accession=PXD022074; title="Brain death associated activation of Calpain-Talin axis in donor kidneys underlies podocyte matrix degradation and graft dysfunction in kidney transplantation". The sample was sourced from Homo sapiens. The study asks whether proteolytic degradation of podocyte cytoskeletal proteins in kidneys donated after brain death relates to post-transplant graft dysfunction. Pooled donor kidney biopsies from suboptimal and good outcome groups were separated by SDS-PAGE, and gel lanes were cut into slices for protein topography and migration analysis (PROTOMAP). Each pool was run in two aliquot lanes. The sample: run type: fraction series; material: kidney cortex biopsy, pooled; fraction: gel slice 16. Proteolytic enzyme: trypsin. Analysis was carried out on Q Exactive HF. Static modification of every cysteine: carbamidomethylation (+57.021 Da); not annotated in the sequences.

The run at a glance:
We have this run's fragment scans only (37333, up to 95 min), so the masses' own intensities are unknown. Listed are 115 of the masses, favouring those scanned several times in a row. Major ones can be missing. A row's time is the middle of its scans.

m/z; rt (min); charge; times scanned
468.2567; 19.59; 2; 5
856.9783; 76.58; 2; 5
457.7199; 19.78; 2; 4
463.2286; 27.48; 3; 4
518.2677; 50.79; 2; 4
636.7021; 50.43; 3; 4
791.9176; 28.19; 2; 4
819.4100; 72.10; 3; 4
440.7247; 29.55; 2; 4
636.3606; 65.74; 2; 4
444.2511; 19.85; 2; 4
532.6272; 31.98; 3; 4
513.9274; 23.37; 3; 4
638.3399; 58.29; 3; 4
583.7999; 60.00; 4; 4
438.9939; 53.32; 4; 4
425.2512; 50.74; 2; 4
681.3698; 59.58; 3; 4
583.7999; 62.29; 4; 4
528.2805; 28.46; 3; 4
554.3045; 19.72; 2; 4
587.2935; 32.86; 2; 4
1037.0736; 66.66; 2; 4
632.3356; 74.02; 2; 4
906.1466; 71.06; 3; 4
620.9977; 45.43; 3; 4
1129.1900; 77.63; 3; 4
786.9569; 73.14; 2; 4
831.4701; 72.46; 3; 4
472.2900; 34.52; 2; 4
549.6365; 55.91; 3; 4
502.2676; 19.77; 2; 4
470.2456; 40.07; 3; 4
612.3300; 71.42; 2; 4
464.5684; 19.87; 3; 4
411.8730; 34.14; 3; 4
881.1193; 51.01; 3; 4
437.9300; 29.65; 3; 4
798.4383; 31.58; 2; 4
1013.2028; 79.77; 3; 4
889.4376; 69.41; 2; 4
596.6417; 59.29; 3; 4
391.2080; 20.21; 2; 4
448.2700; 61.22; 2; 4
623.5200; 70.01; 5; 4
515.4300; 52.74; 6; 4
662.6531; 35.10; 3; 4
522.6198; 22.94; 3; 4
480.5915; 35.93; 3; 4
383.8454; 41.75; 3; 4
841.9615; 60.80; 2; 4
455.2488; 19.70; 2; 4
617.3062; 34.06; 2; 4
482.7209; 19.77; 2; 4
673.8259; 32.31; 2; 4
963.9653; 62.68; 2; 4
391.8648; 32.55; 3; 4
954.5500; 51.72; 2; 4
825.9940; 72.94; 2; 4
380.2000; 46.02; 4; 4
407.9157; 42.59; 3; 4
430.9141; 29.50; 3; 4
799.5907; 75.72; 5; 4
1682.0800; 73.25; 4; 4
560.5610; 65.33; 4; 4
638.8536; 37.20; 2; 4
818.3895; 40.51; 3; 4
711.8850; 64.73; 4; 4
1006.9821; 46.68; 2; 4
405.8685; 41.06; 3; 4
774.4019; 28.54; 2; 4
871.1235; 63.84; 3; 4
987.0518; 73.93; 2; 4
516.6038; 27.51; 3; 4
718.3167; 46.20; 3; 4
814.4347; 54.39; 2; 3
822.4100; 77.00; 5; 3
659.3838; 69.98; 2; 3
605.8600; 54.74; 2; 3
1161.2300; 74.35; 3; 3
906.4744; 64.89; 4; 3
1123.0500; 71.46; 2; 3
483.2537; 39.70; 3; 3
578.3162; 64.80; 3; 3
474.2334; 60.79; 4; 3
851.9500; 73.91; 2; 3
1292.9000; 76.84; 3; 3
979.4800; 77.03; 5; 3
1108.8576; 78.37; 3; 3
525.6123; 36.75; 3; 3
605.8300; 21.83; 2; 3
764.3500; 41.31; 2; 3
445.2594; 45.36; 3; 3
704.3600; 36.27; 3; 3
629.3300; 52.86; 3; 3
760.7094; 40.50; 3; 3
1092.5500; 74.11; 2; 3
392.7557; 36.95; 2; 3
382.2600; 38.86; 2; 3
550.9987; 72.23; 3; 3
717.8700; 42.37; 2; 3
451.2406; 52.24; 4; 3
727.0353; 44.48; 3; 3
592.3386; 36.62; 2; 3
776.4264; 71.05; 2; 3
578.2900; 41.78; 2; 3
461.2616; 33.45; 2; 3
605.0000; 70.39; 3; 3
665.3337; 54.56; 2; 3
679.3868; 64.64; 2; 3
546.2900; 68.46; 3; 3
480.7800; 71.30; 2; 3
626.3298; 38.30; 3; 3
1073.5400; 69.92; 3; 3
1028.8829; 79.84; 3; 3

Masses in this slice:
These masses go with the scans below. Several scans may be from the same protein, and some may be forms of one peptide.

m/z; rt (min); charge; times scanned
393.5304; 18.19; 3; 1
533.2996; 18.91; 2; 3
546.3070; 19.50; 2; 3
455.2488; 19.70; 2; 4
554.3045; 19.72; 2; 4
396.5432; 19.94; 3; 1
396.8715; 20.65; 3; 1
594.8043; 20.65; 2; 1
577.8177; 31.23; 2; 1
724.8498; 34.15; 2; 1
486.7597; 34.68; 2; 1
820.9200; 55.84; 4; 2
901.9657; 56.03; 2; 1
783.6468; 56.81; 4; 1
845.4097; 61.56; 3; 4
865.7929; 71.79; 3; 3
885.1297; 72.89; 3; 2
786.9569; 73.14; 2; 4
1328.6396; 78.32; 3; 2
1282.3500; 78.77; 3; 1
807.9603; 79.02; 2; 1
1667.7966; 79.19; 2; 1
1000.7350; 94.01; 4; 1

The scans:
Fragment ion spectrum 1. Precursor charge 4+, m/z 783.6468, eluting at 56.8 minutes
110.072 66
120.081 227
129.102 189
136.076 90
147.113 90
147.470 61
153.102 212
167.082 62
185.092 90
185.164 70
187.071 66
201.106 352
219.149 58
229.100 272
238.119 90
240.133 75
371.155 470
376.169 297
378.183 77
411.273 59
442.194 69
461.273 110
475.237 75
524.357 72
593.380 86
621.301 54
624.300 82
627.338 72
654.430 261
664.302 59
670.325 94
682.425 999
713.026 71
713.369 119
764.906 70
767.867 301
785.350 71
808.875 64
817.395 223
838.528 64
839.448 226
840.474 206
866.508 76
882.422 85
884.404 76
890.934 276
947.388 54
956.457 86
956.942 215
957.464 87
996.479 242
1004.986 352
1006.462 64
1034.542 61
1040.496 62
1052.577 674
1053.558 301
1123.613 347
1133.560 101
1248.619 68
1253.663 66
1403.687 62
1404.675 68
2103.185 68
Peptide: [Acetyl]-RVIISAPSADAPMFVMGVNHEKYDNSLK
Certainty: low
Protein: Glyceraldehyde-3-phosphate dehydrogenase (GAPDH, P04406), if the peptide is right
Matched peaks: 110.072 immonium H; 120.081 immonium F; 129.102 y1-H2O; 136.076 immonium Y; 147.113 y1; 167.082 PS-H2O internal; 185.092 PS internal; 187.071 AD internal; 201.106 PM-CO internal; 229.100 PM internal; 371.155 PSAD internal; 376.169 PMF internal; 378.183 MFV internal; 411.273 b3; 442.194 PSADA internal; 461.273 y4; 475.237 PMFV internal; 524.357 b4; 593.380 b5-H2O; 624.300 y10 2+; 654.430 a6; 670.325 y17 3+; 682.425 b6; 767.867 y13 2+; 808.875 y14-NH3 2+; 817.395 y14 2+; 866.508 b8; 882.422 y15-NH3 2+; 890.934 y15 2+; 956.457 y16 2+; 996.479 y17-NH3 2+; 1004.986 y17 2+; 1040.496 y18 2+; 1052.577 b10; 1123.613 b11; 1133.560 y9; 1403.687 y12

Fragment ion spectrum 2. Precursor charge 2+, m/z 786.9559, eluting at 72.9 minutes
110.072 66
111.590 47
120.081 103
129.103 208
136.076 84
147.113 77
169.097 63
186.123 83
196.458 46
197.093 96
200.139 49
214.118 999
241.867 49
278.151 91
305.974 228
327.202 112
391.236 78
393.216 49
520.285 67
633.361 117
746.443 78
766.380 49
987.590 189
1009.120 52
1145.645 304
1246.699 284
Peptide: VNLTGTIQLLEIMK
Certainty: high
Protein: UDP-glucose 4-epimerase (GALE, Q14376)
Matched peaks: 129.103 y1-H2O; 147.113 y1; 186.123 a2; 197.093 b2-NH3; 214.118 b2; 278.151 y2; 327.202 b3; 391.236 y3; 520.285 y4; 633.361 y5; 746.443 y6; 987.590 y8; 1145.645 y10; 1246.699 y11

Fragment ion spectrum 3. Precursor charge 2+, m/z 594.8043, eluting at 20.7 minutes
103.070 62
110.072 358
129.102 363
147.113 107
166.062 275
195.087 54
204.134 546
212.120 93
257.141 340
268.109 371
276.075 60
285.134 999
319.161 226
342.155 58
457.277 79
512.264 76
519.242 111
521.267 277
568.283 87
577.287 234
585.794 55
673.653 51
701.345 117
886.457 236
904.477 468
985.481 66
Peptide: FHGTVKAEN[Deamidated]GK
Certainty: high
Protein: Glyceraldehyde-3-phosphate dehydrogenase (GAPDH, P04406)
Matched peaks: 110.072 immonium H; 129.102 y1-H2O; 147.113 y1; 195.087 HG internal; 204.134 y2; 257.141 a2; 285.134 b2; 319.161 y3; 342.155 b3; 512.264 y10-H2O 2+; 519.242 y5; 521.267 y10 2+; 585.794 precursor-H2O 2+; 886.457 y9-H2O; 904.477 y9; 985.481 b9

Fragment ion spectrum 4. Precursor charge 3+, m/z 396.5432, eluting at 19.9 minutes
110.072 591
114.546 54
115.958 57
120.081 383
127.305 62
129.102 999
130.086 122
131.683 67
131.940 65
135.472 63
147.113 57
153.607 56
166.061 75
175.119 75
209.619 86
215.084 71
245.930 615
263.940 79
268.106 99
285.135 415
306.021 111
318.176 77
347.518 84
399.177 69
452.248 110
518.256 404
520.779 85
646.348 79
Compared with scan 3, the neutral mass is about 0.99 Da lighter. The peaks in common include scan 3's b2 and y1. Shifted by that mass, divided by the ion's charge: scan 3's y3 to 318.176, y5 to 518.256, y10 2+ to 520.779.
Peptide: FHGTVKAENGK
Certainty: high
Protein: Glyceraldehyde-3-phosphate dehydrogenase (GAPDH, P04406)
Matched peaks: 110.072 immonium H; 120.081 immonium F; 129.102 y1-H2O; 130.086 y1-NH3; 147.113 y1; 285.135 b2; 318.176 y3; 347.518 y10 3+; 452.248 y9 2+; 518.256 y5; 520.779 y10 2+; 646.348 y6

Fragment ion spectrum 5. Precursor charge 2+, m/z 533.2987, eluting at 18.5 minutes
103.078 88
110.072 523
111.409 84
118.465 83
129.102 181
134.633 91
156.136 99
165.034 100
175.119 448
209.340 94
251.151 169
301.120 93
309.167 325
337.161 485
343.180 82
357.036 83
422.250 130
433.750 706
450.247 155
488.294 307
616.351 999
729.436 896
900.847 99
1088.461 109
Peptide: AGAHLQGGAKR
Certainty: high
Protein: Glyceraldehyde-3-phosphate dehydrogenase (GAPDH, P04406)
Matched peaks: 110.072 immonium H; 175.119 y1; 251.151 HL internal; 309.167 a4; 337.161 b4; 422.250 a5; 433.750 y8 2+; 450.247 b5; 488.294 y5; 616.351 y6; 729.436 y7

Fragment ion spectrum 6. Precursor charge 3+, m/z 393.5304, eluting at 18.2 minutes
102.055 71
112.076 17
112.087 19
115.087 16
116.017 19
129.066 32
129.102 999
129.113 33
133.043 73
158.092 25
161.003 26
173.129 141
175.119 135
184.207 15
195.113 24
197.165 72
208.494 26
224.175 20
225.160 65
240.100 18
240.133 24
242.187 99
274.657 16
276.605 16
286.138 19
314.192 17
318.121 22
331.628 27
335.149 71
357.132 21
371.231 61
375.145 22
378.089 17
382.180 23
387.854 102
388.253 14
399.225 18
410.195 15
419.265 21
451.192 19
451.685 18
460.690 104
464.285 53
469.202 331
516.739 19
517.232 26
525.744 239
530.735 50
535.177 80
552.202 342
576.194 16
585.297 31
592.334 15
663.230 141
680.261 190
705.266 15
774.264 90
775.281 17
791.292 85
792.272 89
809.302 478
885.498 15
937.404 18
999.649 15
Peptide: KLKEQCGCR
Certainty: high
Protein: UDP-glucose 4-epimerase (GALE, Q14376)
Matched peaks: 102.055 immonium E; 112.087 immonium R-NH3; 129.113 immonium R; 133.043 immonium C(cam); 158.092 y1-NH3; 175.119 y1; 224.175 b2-H2O; 225.160 b2-NH3; 242.187 b2; 276.605 y4 2+; 314.192 b5 2+; 318.121 y2-NH3; 335.149 y2; 371.231 LKE internal; 375.145 y3-NH3; 378.089 CGC internal; 387.854 precursor-NH3 3+; 460.690 y7-NH3 2+; 469.202 y7 2+; 516.739 y8-H2O 2+; 517.232 y8-NH3 2+; 525.744 y8 2+; 535.177 y4-NH3; 552.202 y4; 663.230 y5-NH3; 680.261 y5; 791.292 y6-H2O; 792.272 y6-NH3; 809.302 y6; 937.404 y7

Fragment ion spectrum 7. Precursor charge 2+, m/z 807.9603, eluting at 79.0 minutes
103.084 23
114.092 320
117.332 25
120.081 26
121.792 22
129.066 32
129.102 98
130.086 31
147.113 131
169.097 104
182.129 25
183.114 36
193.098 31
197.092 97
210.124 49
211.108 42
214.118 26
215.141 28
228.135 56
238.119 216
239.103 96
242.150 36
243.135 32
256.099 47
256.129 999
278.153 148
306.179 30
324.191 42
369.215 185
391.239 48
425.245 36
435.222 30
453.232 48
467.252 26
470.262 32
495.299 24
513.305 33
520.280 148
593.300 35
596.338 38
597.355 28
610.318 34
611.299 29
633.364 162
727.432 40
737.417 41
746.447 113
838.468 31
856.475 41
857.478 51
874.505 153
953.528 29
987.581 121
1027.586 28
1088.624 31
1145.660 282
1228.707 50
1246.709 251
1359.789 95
Compared with scan 2, the neutral mass is about 42.01 Da heavier. Shared peaks include that scan's y2, y3, y4, y5, y6, y8, y10 and y11. Shifted by that mass: scan 2's b2 to 256.129, b3 to 369.215.
Peptide: [Acetyl]-VNLTGTIQLLEIMK
Certainty: medium
Protein: UDP-glucose 4-epimerase (GALE, Q14376), if the peptide is right
Matched peaks: 114.092 a1; 129.102 y1-H2O; 130.086 y1-NH3; 147.113 y1; 215.141 LT internal; 228.135 a2; 238.119 b2-H2O; 239.103 b2-NH3; 242.150 IQ internal; 243.135 LE internal; 256.129 b2; 278.153 y2; 369.215 b3; 391.239 y3; 453.232 b4-NH3; 470.262 b4; 520.280 y4; 610.318 b6-H2O; 611.299 b6-NH3; 633.364 y5; 737.417 y13 2+; 746.447 y6; 857.478 y7-NH3; 874.505 y7; 987.581 y8; 1145.660 y10; 1228.707 y11-H2O; 1246.709 y11; 1359.789 y12

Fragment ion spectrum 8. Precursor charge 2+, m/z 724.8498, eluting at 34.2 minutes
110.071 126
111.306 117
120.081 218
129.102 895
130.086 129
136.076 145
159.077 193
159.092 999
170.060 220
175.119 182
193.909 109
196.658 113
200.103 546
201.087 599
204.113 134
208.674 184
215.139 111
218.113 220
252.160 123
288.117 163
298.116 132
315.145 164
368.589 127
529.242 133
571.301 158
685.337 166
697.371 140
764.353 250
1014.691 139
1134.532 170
Peptide: WQKQNPSGFGTQA
Certainty: fairly high
Protein: UDP-glucose 4-epimerase (GALE, Q14376)
Matched peaks: 120.081 immonium F; 159.077 GT internal; 159.092 immonium W; 200.103 y2-H2O; 201.087 y2-NH3; 218.113 y2; 298.116 b2-NH3; 315.145 b2; 571.301 b4; 685.337 b5; 764.353 y8; 1134.532 y11

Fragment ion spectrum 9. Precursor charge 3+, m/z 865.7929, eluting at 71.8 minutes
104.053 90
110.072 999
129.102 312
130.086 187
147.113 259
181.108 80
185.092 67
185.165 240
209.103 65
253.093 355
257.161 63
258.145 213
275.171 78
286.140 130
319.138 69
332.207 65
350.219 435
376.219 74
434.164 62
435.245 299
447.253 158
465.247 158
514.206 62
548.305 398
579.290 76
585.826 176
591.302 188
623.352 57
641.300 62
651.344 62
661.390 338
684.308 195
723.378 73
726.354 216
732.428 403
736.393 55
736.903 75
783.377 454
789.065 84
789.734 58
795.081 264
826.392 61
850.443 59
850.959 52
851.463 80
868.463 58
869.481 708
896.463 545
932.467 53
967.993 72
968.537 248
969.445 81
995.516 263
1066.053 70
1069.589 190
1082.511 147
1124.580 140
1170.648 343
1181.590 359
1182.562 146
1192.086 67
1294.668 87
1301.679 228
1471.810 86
Peptide: VIHDNFGIVEGLMTTVHAITATQK
Certainty: high
Protein: Glyceraldehyde-3-phosphate dehydrogenase (GAPDH, P04406)
Matched peaks: 104.053 immonium M; 110.072 immonium H; 129.102 y1-H2O; 130.086 y1-NH3; 147.113 y1; 181.108 HA-CO internal; 185.165 a2; 209.103 HA internal; 253.093 HD internal; 257.161 y2-H2O; 258.145 y2-NH3; 275.171 y2; 286.140 VEG internal; 319.138 NFG internal; 332.207 b3-H2O; 350.219 b3; 376.219 y3; 434.164 DNFG internal; 435.245 y8 2+; 447.253 y4; 465.247 b4; 514.206 HDNF internal; 548.305 y5; 579.290 b5; 585.826 y11 2+; 591.302 b11 2+; 651.344 y12 2+; 661.390 y6; 726.354 b6; 732.428 y7; 736.393 y14 2+; 783.377 b7; 850.443 y16 2+; 851.463 y8-H2O; 868.463 a8; 869.481 y8; 896.463 b8; 932.467 b17 2+; 967.993 b18 2+; 968.537 y9; 995.516 b9; 1066.053 y20 2+; 1069.589 y10; 1124.580 b10; 1170.648 y11; 1181.590 b11; 1192.086 y22 2+; 1294.668 b12; 1301.679 y12; 1471.810 y14

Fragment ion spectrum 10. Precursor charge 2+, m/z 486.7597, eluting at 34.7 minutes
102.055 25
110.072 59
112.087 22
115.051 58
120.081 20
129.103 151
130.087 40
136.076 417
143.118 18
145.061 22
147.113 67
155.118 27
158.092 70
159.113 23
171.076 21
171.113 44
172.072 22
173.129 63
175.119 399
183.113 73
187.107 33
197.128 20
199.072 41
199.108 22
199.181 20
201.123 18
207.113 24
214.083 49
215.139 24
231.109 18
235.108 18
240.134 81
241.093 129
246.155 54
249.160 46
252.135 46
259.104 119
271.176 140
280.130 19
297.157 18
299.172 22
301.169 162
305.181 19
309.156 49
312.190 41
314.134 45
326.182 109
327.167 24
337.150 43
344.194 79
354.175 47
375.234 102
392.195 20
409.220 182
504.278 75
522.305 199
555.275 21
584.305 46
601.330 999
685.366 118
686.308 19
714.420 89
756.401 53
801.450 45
Peptide: GGGSLPESLR
Certainty: high
Protein: UDP-glucose 4-epimerase (GALE, Q14376)
Matched peaks: 102.055 immonium E; 112.087 immonium R-NH3; 115.051 b2; 145.061 GS internal; 158.092 y1-NH3; 172.072 b3; 173.129 SL-CO internal; 175.119 y1; 183.113 SL-H2O internal; 201.123 SL internal; 231.109 a4; 241.093 b4-H2O; 259.104 b4; 271.176 y2-NH3; 301.169 y5 2+; 314.134 PES internal; 354.175 b5-H2O; 375.234 y3; 504.278 y4; 584.305 y5-NH3; 601.330 y5; 714.420 y6; 801.450 y7
Probably mixed in: ESAYLYAR [z=2] - 246.155 y2; 409.220 y3; 522.305 y4; 685.366 y5; 756.401 y6

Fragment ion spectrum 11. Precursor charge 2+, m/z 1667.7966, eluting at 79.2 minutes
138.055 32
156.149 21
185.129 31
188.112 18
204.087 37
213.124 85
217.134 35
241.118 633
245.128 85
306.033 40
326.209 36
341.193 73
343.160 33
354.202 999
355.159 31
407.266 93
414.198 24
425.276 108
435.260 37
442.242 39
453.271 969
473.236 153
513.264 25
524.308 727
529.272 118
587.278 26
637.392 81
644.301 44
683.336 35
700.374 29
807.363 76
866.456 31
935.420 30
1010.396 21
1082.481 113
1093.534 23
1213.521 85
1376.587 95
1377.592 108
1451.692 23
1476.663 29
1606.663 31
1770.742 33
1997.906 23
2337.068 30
Peptide: [Delta:H(2)C(2)]-VDIVAINDPFIDLNYMVYMFQYDSTHGK
Certainty: fairly high
Protein: Glyceraldehyde-3-phosphate dehydrogenase (GAPDH, P04406)
Matched peaks: 185.129 AI internal; 213.124 a2; 217.134 PF-CO internal; 241.118 b2; 245.128 PF internal; 326.209 a3; 341.193 y3; 343.160 IND internal; 354.202 b3; 414.198 AIND internal; 425.276 a4; 435.260 b4-H2O; 442.242 y4; 453.271 b4; 473.236 DPFI internal; 524.308 b5; 529.272 y5; 637.392 b6; 644.301 y6; 807.363 y7; 866.456 b8; 935.420 y8; 1082.481 y9; 1213.521 y10; 1376.587 y11; 1377.592 y11 isotope

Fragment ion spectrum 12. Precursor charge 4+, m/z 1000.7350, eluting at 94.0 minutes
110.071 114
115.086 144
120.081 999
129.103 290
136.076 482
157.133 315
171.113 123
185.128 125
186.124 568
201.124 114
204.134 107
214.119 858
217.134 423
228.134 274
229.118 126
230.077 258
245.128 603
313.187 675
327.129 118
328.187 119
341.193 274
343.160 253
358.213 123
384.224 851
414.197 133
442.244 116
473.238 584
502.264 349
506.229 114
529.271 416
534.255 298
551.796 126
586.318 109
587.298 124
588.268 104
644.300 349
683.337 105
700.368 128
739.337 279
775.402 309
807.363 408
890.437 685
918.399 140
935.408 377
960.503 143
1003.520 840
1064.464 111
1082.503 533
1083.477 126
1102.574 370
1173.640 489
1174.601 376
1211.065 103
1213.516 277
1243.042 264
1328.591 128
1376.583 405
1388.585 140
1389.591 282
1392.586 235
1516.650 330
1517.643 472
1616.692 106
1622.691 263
Against scan 11, the neutral mass is about 665.33 Da heavier. The peaks in common include scan 11's y4, y5, y6, y7, y8, y9, y10 and y11.
Peptide: AAFNSGKVDIVAINDPFIDLNYM[Oxidation]VYMFQYDSTHGK
Certainty: medium
Alternative assignments: AAFNSGKVDIVAINDPFIDLNYMVYM[Oxidation]FQYDSTHGK (very low)
Protein: Glyceraldehyde-3-phosphate dehydrogenase (GAPDH, P04406)
Matched peaks (top candidate): 110.071 immonium H; 115.086 a2; 120.081 immonium F; 129.103 y1-H2O; 136.076 immonium Y; 157.133 AI-CO internal; 171.113 VA internal; 185.128 AI internal; 186.124 y2-H2O; 201.124 DI-CO internal; 204.134 y2; 217.134 PF-CO internal; 228.134 IN internal; 229.118 DI internal; 230.077 ND internal; 245.128 PF internal; 327.129 NDP internal; 328.187 VDI internal; 341.193 y3; 343.160 IND internal; 358.213 PFI internal; 414.197 AIND internal; 442.244 y4; 473.238 DPFI internal; 502.264 b10 2+; 529.271 y5; 551.796 b11 2+; 644.300 y6; 700.368 PFIDLN internal; 775.402 b8; 807.363 y7; 890.437 b9; 918.399 y8-NH3; 935.408 y8; 1003.520 b10; 1064.464 y17 2+; 1082.503 y9; 1102.574 b11; 1173.640 b12; 1211.065 y20-CH4SO 2+; 1213.516 y10; 1243.042 y20 2+; 1376.583 y11; 1622.691 y13

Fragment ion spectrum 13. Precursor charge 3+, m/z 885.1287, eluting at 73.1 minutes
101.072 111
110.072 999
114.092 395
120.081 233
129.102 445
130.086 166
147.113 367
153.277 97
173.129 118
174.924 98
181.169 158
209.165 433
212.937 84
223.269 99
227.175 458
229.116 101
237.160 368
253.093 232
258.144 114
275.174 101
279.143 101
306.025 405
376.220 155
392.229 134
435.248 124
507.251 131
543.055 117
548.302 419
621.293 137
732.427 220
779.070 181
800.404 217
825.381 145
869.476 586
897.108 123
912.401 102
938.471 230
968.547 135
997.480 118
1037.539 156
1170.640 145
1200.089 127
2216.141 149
Relative to scan 9, the neutral mass is about 58.01 Da heavier. The peaks in common include that scan's y2, y3, y5, y7, y8, y8 2+, y9 and y11.
Peptide: [Acetyl]-VIHDNFGIVEGLM[Oxidation]TTVHAITATQK
Certainty: fairly high
Protein: Glyceraldehyde-3-phosphate dehydrogenase (GAPDH, P04406)
Matched peaks: 101.072 immonium Q; 110.072 immonium H; 114.092 a1; 120.081 immonium F; 129.102 y1-H2O; 130.086 y1-NH3; 147.113 y1; 227.175 a2; 229.116 VE internal; 237.160 b2-H2O; 253.093 HD internal; 258.144 y2-NH3; 275.174 y2; 376.220 y3; 392.229 b3; 435.248 y8 2+; 507.251 b4; 548.302 y5; 621.293 b5; 732.427 y7; 800.404 y15-NH3 2+; 825.381 b7; 869.476 y8; 938.471 b8; 968.547 y9; 1037.539 b9; 1170.640 y11; 1200.089 y22 2+

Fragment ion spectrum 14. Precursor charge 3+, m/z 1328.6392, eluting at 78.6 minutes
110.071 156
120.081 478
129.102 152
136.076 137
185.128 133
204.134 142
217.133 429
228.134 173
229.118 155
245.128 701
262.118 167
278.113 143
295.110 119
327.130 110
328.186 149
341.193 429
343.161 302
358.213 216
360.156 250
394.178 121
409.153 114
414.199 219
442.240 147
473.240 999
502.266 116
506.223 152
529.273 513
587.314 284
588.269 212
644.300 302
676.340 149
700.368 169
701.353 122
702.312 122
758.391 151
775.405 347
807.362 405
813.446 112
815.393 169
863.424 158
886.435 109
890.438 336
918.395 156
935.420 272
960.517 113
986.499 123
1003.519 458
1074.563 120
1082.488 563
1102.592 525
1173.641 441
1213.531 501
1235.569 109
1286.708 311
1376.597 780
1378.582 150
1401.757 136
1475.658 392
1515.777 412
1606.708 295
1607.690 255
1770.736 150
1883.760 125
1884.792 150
Relative to scan 11, this peptide measures about 649.32 Da heavier. The peaks in common include scan 11's y4, y5, y6, y7, y8, y9, y10 and y11. Moved by the same mass: scan 11's b2 to 890.438 (b9 here), b3 to 1003.519 (b10 here), b4 to 1102.592 (b11 here), b6 to 1286.708 (b13 here), b8 to 1515.777 (b15 here).
Peptide: AAFNSGKVDIVAINDPFIDLNYMVYMFQYDSTHGK
Certainty: high
Protein: Glyceraldehyde-3-phosphate dehydrogenase (GAPDH, P04406)
Matched peaks: 110.071 immonium H; 120.081 immonium F; 129.102 y1-H2O; 136.076 immonium Y; 185.128 AI internal; 204.134 y2; 217.133 PF-CO internal; 228.134 IN internal; 229.118 DI internal; 245.128 PF internal; 262.118 FN internal; 278.113 NY internal; 295.110 YM internal; 327.130 NDP internal; 328.186 VDI internal; 341.193 y3; 343.161 IND internal; 358.213 PFI internal; 360.156 DPF internal; 394.178 YMV internal; 409.153 NYM internal; 414.199 AIND internal; 442.240 y4; 473.240 DPFI internal; 502.266 b10 2+; 506.223 DLNY internal; 529.273 y5; 587.314 b12 2+; 644.300 y6; 676.340 b7; 700.368 PFIDLN internal; 758.391 b15 2+; 775.405 b8; 807.362 y7; 890.438 b9; 918.395 y8-NH3; 935.420 y8; 986.499 b10-NH3; 1003.519 b10; 1082.488 y9; 1102.592 b11; 1213.531 y10; 1286.708 b13; 1376.597 y11; 1475.658 y12; 1515.777 b15; 1606.708 y13

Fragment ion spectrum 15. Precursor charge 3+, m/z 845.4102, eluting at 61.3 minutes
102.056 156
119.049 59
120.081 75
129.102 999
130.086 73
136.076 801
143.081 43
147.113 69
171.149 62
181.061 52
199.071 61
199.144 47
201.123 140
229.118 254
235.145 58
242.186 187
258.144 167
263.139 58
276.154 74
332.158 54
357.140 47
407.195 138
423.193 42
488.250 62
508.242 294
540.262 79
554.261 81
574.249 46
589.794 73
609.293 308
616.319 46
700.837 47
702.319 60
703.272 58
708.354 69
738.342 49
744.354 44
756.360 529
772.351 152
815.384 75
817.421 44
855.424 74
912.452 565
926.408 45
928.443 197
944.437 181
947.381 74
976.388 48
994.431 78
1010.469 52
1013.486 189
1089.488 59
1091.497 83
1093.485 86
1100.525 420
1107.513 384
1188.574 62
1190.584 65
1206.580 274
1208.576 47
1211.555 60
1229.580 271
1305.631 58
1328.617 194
Peptide: IKW[Oxidation]GDAGAEYVVESTGVFTTMEK
Certainty: medium
Protein: Glyceraldehyde-3-phosphate dehydrogenase (GAPDH, P04406), if the peptide is right
Matched peaks: 102.056 immonium E; 120.081 immonium F; 129.102 y1-H2O; 130.086 y1-NH3; 136.076 immonium Y; 147.113 y1; 171.149 VV-CO internal; 199.144 VV internal; 201.123 VE-CO internal; 229.118 VE internal; 235.145 YV-CO internal; 242.186 b2; 258.144 y2-H2O; 263.139 YV internal; 276.154 y2; 407.195 y3; 508.242 y4; 554.261 b10 2+; 609.293 y5; 616.319 b5; 738.342 y6-H2O; 744.354 b7; 756.360 y6; 855.424 y7; 912.452 y8; 944.437 b9; 1013.486 y9; 1089.488 b10-H2O; 1100.525 y10; 1107.513 b10; 1188.574 b11-H2O; 1206.580 b11; 1211.555 y11-H2O; 1229.580 y11; 1305.631 b12; 1328.617 y12

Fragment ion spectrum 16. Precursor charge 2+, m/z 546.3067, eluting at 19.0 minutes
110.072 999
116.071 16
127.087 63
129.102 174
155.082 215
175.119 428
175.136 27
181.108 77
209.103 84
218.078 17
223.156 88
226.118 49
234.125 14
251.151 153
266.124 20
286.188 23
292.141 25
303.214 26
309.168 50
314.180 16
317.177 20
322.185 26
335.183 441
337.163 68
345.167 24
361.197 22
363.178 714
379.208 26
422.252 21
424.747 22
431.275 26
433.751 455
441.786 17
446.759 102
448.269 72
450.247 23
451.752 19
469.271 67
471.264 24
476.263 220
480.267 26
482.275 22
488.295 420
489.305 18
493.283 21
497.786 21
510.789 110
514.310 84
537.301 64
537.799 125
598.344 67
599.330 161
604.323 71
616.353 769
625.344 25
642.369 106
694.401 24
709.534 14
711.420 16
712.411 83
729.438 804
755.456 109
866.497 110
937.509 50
Relative to scan 5, the neutral mass is about 26.02 Da heavier. The peaks in common include that scan's y1, y5, y6, y7 and y8 2+. Shifted by that mass: scan 5's b4 to 363.178, b5 to 476.263.
Peptide: [Delta:H(2)C(2)]-AGAHLQGGAKR
Certainty: fairly high
Protein: Glyceraldehyde-3-phosphate dehydrogenase (GAPDH, P04406)
Matched peaks: 110.072 immonium H; 127.087 a2; 155.082 b2; 175.119 y1; 181.108 AH-CO internal; 209.103 AH internal; 223.156 HL-CO internal; 226.118 b3; 251.151 HL internal; 266.124 GAH internal; 286.188 y2-NH3; 303.214 y2; 322.185 AHL internal; 335.183 a4; 345.167 b4-H2O; 363.178 b4; 379.208 HLQ internal; 431.275 y4; 433.751 y8 2+; 448.269 a5; 450.247 b10-H2O 2+; 469.271 y9 2+; 471.264 y5-NH3; 476.263 b5; 488.295 y5; 497.786 y10 2+; 537.301 precursor-H2O 2+; 537.799 precursor-NH3 2+; 599.330 y6-NH3; 604.323 b6; 616.353 y6; 712.411 y7-NH3; 729.438 y7; 866.497 y8

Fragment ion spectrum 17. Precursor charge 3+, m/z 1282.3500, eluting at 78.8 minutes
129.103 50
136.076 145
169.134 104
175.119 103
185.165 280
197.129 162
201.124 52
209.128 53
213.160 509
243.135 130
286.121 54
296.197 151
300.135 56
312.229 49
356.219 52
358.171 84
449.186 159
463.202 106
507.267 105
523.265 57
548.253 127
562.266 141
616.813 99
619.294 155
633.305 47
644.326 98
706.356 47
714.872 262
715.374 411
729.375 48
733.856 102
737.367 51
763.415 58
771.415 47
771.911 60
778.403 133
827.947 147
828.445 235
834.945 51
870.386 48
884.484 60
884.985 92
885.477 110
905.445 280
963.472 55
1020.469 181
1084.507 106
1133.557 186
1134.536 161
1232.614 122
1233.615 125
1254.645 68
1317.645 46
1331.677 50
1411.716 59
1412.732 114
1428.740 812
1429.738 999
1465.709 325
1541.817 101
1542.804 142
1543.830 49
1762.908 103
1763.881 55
Peptide: VLVTGGAGYIGSHTVLELLEAGYLPVVIDNFHNAFR as its M+3 isotope
Certainty: fairly high
Protein: UDP-glucose 4-epimerase (GALE, Q14376)
Matched peaks: 136.076 immonium Y; 169.134 PV-CO internal; 175.119 y1; 185.165 a2; 197.129 PV internal; 201.124 VT internal; 213.160 b2; 243.135 LE internal; 296.197 PVV internal; 312.229 b3; 356.219 LEL internal; 507.267 y4; 616.813 y10 2+; 644.326 y5; 706.356 y12-NH3 2+; 714.872 y12 2+; 715.374 y12 2+ isotope; 763.415 b16 2+; 771.415 y13 2+; 771.911 y13 2+ isotope; 827.947 b17 2+; 828.445 b17 2+ isotope; 884.484 b18 2+; 884.985 b18 2+ isotope; 905.445 y7; 1020.469 y8; 1133.557 y9; 1232.614 y10; 1233.615 y10 isotope; 1331.677 y11; 1411.716 y12-NH3; 1428.740 y12; 1429.738 y12 isotope; 1541.817 y13

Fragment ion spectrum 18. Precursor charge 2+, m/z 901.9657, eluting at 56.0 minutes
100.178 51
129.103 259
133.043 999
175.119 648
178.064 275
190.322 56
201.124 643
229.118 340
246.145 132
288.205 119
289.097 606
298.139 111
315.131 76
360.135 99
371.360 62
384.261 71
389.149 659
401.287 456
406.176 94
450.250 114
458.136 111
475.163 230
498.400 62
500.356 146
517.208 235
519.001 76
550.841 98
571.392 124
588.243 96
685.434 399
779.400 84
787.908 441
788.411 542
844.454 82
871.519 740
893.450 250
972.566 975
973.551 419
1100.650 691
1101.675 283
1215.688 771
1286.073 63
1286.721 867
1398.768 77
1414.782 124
Peptide: DLCQADKTWNAVLLR
Certainty: high
Protein: UDP-glucose 4-epimerase (GALE, Q14376)
Matched peaks: 133.043 immonium C(cam); 175.119 y1; 201.124 a2; 229.118 b2; 288.205 y2; 289.097 CQ internal; 315.131 QAD internal; 360.135 CQA internal; 384.261 y3-NH3; 389.149 b3; 401.287 y3; 475.163 CQAD internal; 500.356 y4; 517.208 b4; 550.841 y9 2+; 571.392 y5; 588.243 b5; 685.434 y6; 779.400 y13-NH3 2+; 787.908 y13 2+; 788.411 y13 2+ isotope; 844.454 y14 2+; 871.519 y7; 893.450 precursor-NH3 2+; 972.566 y8; 1100.650 y9; 1215.688 y10; 1286.721 y11; 1414.782 y12

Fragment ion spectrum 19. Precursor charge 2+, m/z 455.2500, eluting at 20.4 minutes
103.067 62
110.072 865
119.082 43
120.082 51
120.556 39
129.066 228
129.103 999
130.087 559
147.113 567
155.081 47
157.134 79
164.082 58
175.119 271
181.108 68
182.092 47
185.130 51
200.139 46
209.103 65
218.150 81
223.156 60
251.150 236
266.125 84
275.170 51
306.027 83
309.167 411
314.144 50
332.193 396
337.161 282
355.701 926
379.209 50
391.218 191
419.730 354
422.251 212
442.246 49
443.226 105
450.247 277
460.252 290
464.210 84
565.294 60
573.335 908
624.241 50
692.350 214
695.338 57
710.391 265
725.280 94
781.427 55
Compared with scan 5, the neutral mass is about 156.10 Da lighter. Recurring here: scan 5's b4 and b5. Shifted by that mass, divided by the ion's charge: that scan's y5 to 332.193 (y4 here), y6 to 460.252 (y5 here), y7 to 573.335 (y6 here), y8 2+ to 355.701 (y7 2+ here).
Peptide: AGAHLQGGAK
Certainty: high
Protein: Glyceraldehyde-3-phosphate dehydrogenase (GAPDH, P04406)
Matched peaks: 110.072 immonium H; 129.066 b2; 129.103 y1-H2O; 130.087 y1-NH3; 147.113 y1; 181.108 AH-CO internal; 182.092 b3-H2O; 200.139 y2-H2O; 209.103 AH internal; 218.150 y2; 223.156 HL-CO internal; 251.150 HL internal; 266.125 GAH internal; 275.170 y3; 309.167 a4; 314.144 QGGA internal; 332.193 y4; 337.161 b4; 355.701 y7 2+; 379.209 HLQ internal; 391.218 y8 2+; 419.730 y9 2+; 422.251 a5; 443.226 y5-NH3; 450.247 b5; 460.252 y5; 573.335 y6; 692.350 b8; 710.391 y7; 781.427 y8

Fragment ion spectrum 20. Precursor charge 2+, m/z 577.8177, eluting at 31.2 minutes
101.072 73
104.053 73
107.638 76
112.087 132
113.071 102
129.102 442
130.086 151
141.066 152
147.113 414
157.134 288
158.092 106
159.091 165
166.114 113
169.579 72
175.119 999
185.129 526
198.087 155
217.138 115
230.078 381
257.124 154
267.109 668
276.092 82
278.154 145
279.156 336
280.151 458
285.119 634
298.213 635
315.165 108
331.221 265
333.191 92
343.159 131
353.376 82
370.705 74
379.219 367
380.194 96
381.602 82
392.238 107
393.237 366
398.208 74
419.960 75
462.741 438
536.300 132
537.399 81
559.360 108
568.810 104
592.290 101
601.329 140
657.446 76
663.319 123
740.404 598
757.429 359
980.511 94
Peptide: [Delta:H(2)C(2)]-GGGSLPESLRR
Certainty: fairly high
Protein: UDP-glucose 4-epimerase (GALE, Q14376)
Matched peaks: 112.087 immonium R-NH3; 113.071 a2; 141.066 b2; 158.092 y1-NH3; 175.119 y1; 198.087 b3; 257.124 a4; 267.109 b4-H2O; 285.119 b4; 315.165 GGSL internal; 331.221 y2; 370.705 y6-NH3 2+; 379.219 y6 2+; 380.194 b5-H2O; 398.208 b5; 536.300 y10 2+; 568.810 precursor-H2O 2+; 740.404 y6-NH3; 757.429 y6; 980.511 b10

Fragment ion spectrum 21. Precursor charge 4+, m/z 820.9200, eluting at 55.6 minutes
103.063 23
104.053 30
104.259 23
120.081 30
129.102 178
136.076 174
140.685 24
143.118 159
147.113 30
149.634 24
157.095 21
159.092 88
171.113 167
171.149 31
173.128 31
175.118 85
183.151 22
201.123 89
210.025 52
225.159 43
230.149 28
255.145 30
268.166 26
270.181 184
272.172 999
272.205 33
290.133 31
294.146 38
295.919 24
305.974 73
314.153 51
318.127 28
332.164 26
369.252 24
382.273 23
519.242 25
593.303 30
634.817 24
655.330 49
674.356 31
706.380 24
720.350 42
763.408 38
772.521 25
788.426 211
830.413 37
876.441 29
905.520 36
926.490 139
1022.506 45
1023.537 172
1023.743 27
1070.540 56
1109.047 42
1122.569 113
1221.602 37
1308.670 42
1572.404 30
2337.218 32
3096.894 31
Peptide: unidentified

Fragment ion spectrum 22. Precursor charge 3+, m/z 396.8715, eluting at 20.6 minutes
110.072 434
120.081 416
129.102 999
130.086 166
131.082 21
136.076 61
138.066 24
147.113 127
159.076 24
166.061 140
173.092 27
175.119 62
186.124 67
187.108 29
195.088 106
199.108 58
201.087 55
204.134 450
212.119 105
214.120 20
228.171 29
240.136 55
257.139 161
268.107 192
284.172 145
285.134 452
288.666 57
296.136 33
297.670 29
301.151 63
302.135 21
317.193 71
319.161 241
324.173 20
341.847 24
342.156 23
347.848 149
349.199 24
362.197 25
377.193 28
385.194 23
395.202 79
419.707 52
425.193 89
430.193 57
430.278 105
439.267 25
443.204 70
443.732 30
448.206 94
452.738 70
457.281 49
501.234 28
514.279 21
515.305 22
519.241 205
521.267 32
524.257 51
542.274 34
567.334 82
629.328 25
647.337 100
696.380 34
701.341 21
The same neutral mass as scan 3, in a different charge state and at about the same time. Shared peaks include scan 3's b2, b3, y1, y2, y3, y5 and y10 2+.
Peptide: FHGTVKAEN[Deamidated]GK
Certainty: high
Protein: Glyceraldehyde-3-phosphate dehydrogenase (GAPDH, P04406)
Matched peaks: 110.072 immonium H; 120.081 immonium F; 129.102 y1-H2O; 130.086 y1-NH3; 131.082 GT-CO internal; 147.113 y1; 159.076 GT internal; 173.092 AE-CO internal; 186.124 y2-H2O; 187.108 y2-NH3; 195.088 HG internal; 201.087 AE internal; 204.134 y2; 228.171 VK internal; 257.139 a2; 285.134 b2; 296.136 HGT internal; 301.151 y3-H2O; 302.135 y3-NH3; 319.161 y3; 324.173 y6 2+; 342.156 b3; 347.848 y10 3+; 362.197 b7-H2O 2+; 395.202 HGTV internal; 425.193 b4-H2O; 430.193 y4-H2O; 443.204 b4; 443.732 y9-H2O 2+; 448.206 y4; 452.738 y9 2+; 501.234 y5-H2O; 514.279 a5; 519.241 y5; 521.267 y10 2+; 524.257 b5-H2O; 542.274 b5; 629.328 y6-H2O; 647.337 y6

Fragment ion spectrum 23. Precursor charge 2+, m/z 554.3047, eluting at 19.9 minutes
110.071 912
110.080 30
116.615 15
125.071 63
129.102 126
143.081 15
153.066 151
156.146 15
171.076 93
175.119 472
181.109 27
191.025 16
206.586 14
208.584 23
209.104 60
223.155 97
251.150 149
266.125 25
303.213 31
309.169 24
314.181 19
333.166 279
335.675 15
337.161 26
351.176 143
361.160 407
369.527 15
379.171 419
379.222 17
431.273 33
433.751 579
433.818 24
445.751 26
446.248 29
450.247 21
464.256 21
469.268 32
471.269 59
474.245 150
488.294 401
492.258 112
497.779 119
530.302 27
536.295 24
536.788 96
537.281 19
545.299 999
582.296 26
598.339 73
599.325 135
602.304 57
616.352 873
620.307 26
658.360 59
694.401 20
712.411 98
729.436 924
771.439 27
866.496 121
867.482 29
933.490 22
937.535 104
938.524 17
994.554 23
Against scan 5, the neutral mass is about 42.01 Da heavier. Recurring here: scan 5's y1, y5, y6, y7 and y8 2+. Moved by the same mass: that scan's b4 to 379.171, b5 to 492.258.
Peptide: [Acetyl]-AGAHLQGGAKR
Certainty: medium
Protein: Glyceraldehyde-3-phosphate dehydrogenase (GAPDH, P04406), if the peptide is right
Matched peaks: 110.071 immonium H; 143.081 a2; 153.066 b2-H2O; 171.076 b2; 175.119 y1; 181.109 AH-CO internal; 209.104 AH internal; 223.155 HL-CO internal; 251.150 HL internal; 266.125 GAH internal; 303.213 y2; 314.181 GGAK internal; 351.176 a4; 361.160 b4-H2O; 379.171 b4; 431.273 y4; 433.751 y8 2+; 450.247 AHLQ internal; 469.268 y9 2+; 471.269 y5-NH3; 474.245 b5-H2O; 488.294 y5; 492.258 b5; 497.779 y10 2+; 545.299 precursor-H2O 2+; 599.325 y6-NH3; 602.304 b6-H2O; 616.352 y6; 712.411 y7-NH3; 729.436 y7; 866.496 y8; 933.490 b10; 937.535 y9; 994.554 y10

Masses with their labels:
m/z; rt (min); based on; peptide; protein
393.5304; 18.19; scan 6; KLKEQCGCR; GALE
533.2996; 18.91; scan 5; AGAHLQGGAKR; GAPDH
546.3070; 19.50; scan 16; [Delta:H(2)C(2)]-AGAHLQGGAKR; GAPDH
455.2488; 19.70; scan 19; AGAHLQGGAK; GAPDH
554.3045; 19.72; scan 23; [Acetyl]-AGAHLQGGAKR (uncertain); GAPDH, if the peptide is right
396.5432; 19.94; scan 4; FHGTVKAENGK; GAPDH
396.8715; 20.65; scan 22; FHGTVKAEN[Deamidated]GK; GAPDH
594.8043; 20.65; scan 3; FHGTVKAEN[Deamidated]GK; GAPDH
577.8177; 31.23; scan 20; [Delta:H(2)C(2)]-GGGSLPESLRR; GALE
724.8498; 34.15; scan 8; WQKQNPSGFGTQA; GALE
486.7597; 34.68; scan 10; GGGSLPESLR; GALE
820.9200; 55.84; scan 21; no label; -
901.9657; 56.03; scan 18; DLCQADKTWNAVLLR; GALE
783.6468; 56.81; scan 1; [Acetyl]-RVIISAPSADAPMFVMGVNHEKYDNSLK (uncertain); GAPDH, if the peptide is right
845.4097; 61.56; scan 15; IKW[Oxidation]GDAGAEYVVESTGVFTTMEK (uncertain); GAPDH, if the peptide is right
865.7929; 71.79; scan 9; VIHDNFGIVEGLMTTVHAITATQK; GAPDH
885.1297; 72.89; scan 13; [Acetyl]-VIHDNFGIVEGLM[Oxidation]TTVHAITATQK; GAPDH
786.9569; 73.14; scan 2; VNLTGTIQLLEIMK; GALE
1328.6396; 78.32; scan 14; AAFNSGKVDIVAINDPFIDLNYMVYMFQYDSTHGK; GAPDH
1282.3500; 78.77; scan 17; VLVTGGAGYIGSHTVLELLEAGYLPVVIDNFHNAFR as its M+3 isotope; GALE
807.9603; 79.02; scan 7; [Acetyl]-VNLTGTIQLLEIMK (uncertain); GALE, if the peptide is right
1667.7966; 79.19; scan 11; [Delta:H(2)C(2)]-VDIVAINDPFIDLNYMVYMFQYDSTHGK; GAPDH
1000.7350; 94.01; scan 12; AAFNSGKVDIVAINDPFIDLNYM[Oxidation]VYMFQYDSTHGK (site uncertain); GAPDH

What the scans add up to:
- Scans 2, 6, 8, 10, 17, 18 and 20: 7 peptides of UDP-glucose 4-epimerase (GALE, Q14376). These scans cover residues 5-51, 107-120, 170-184, 257-265 and 336-348 of its 348 residues. Scan 7 may belong here too.
- Scans 3, 4, 5, 9, 11, 12, 13, 14, 16, 19 and 22: 6 peptides of Glyceraldehyde-3-phosphate dehydrogenase (GAPDH, P04406). These scans cover residues 21-66, 108-118 and 163-186 of its 335 residues. Scans 1, 15 and 23 may belong here too.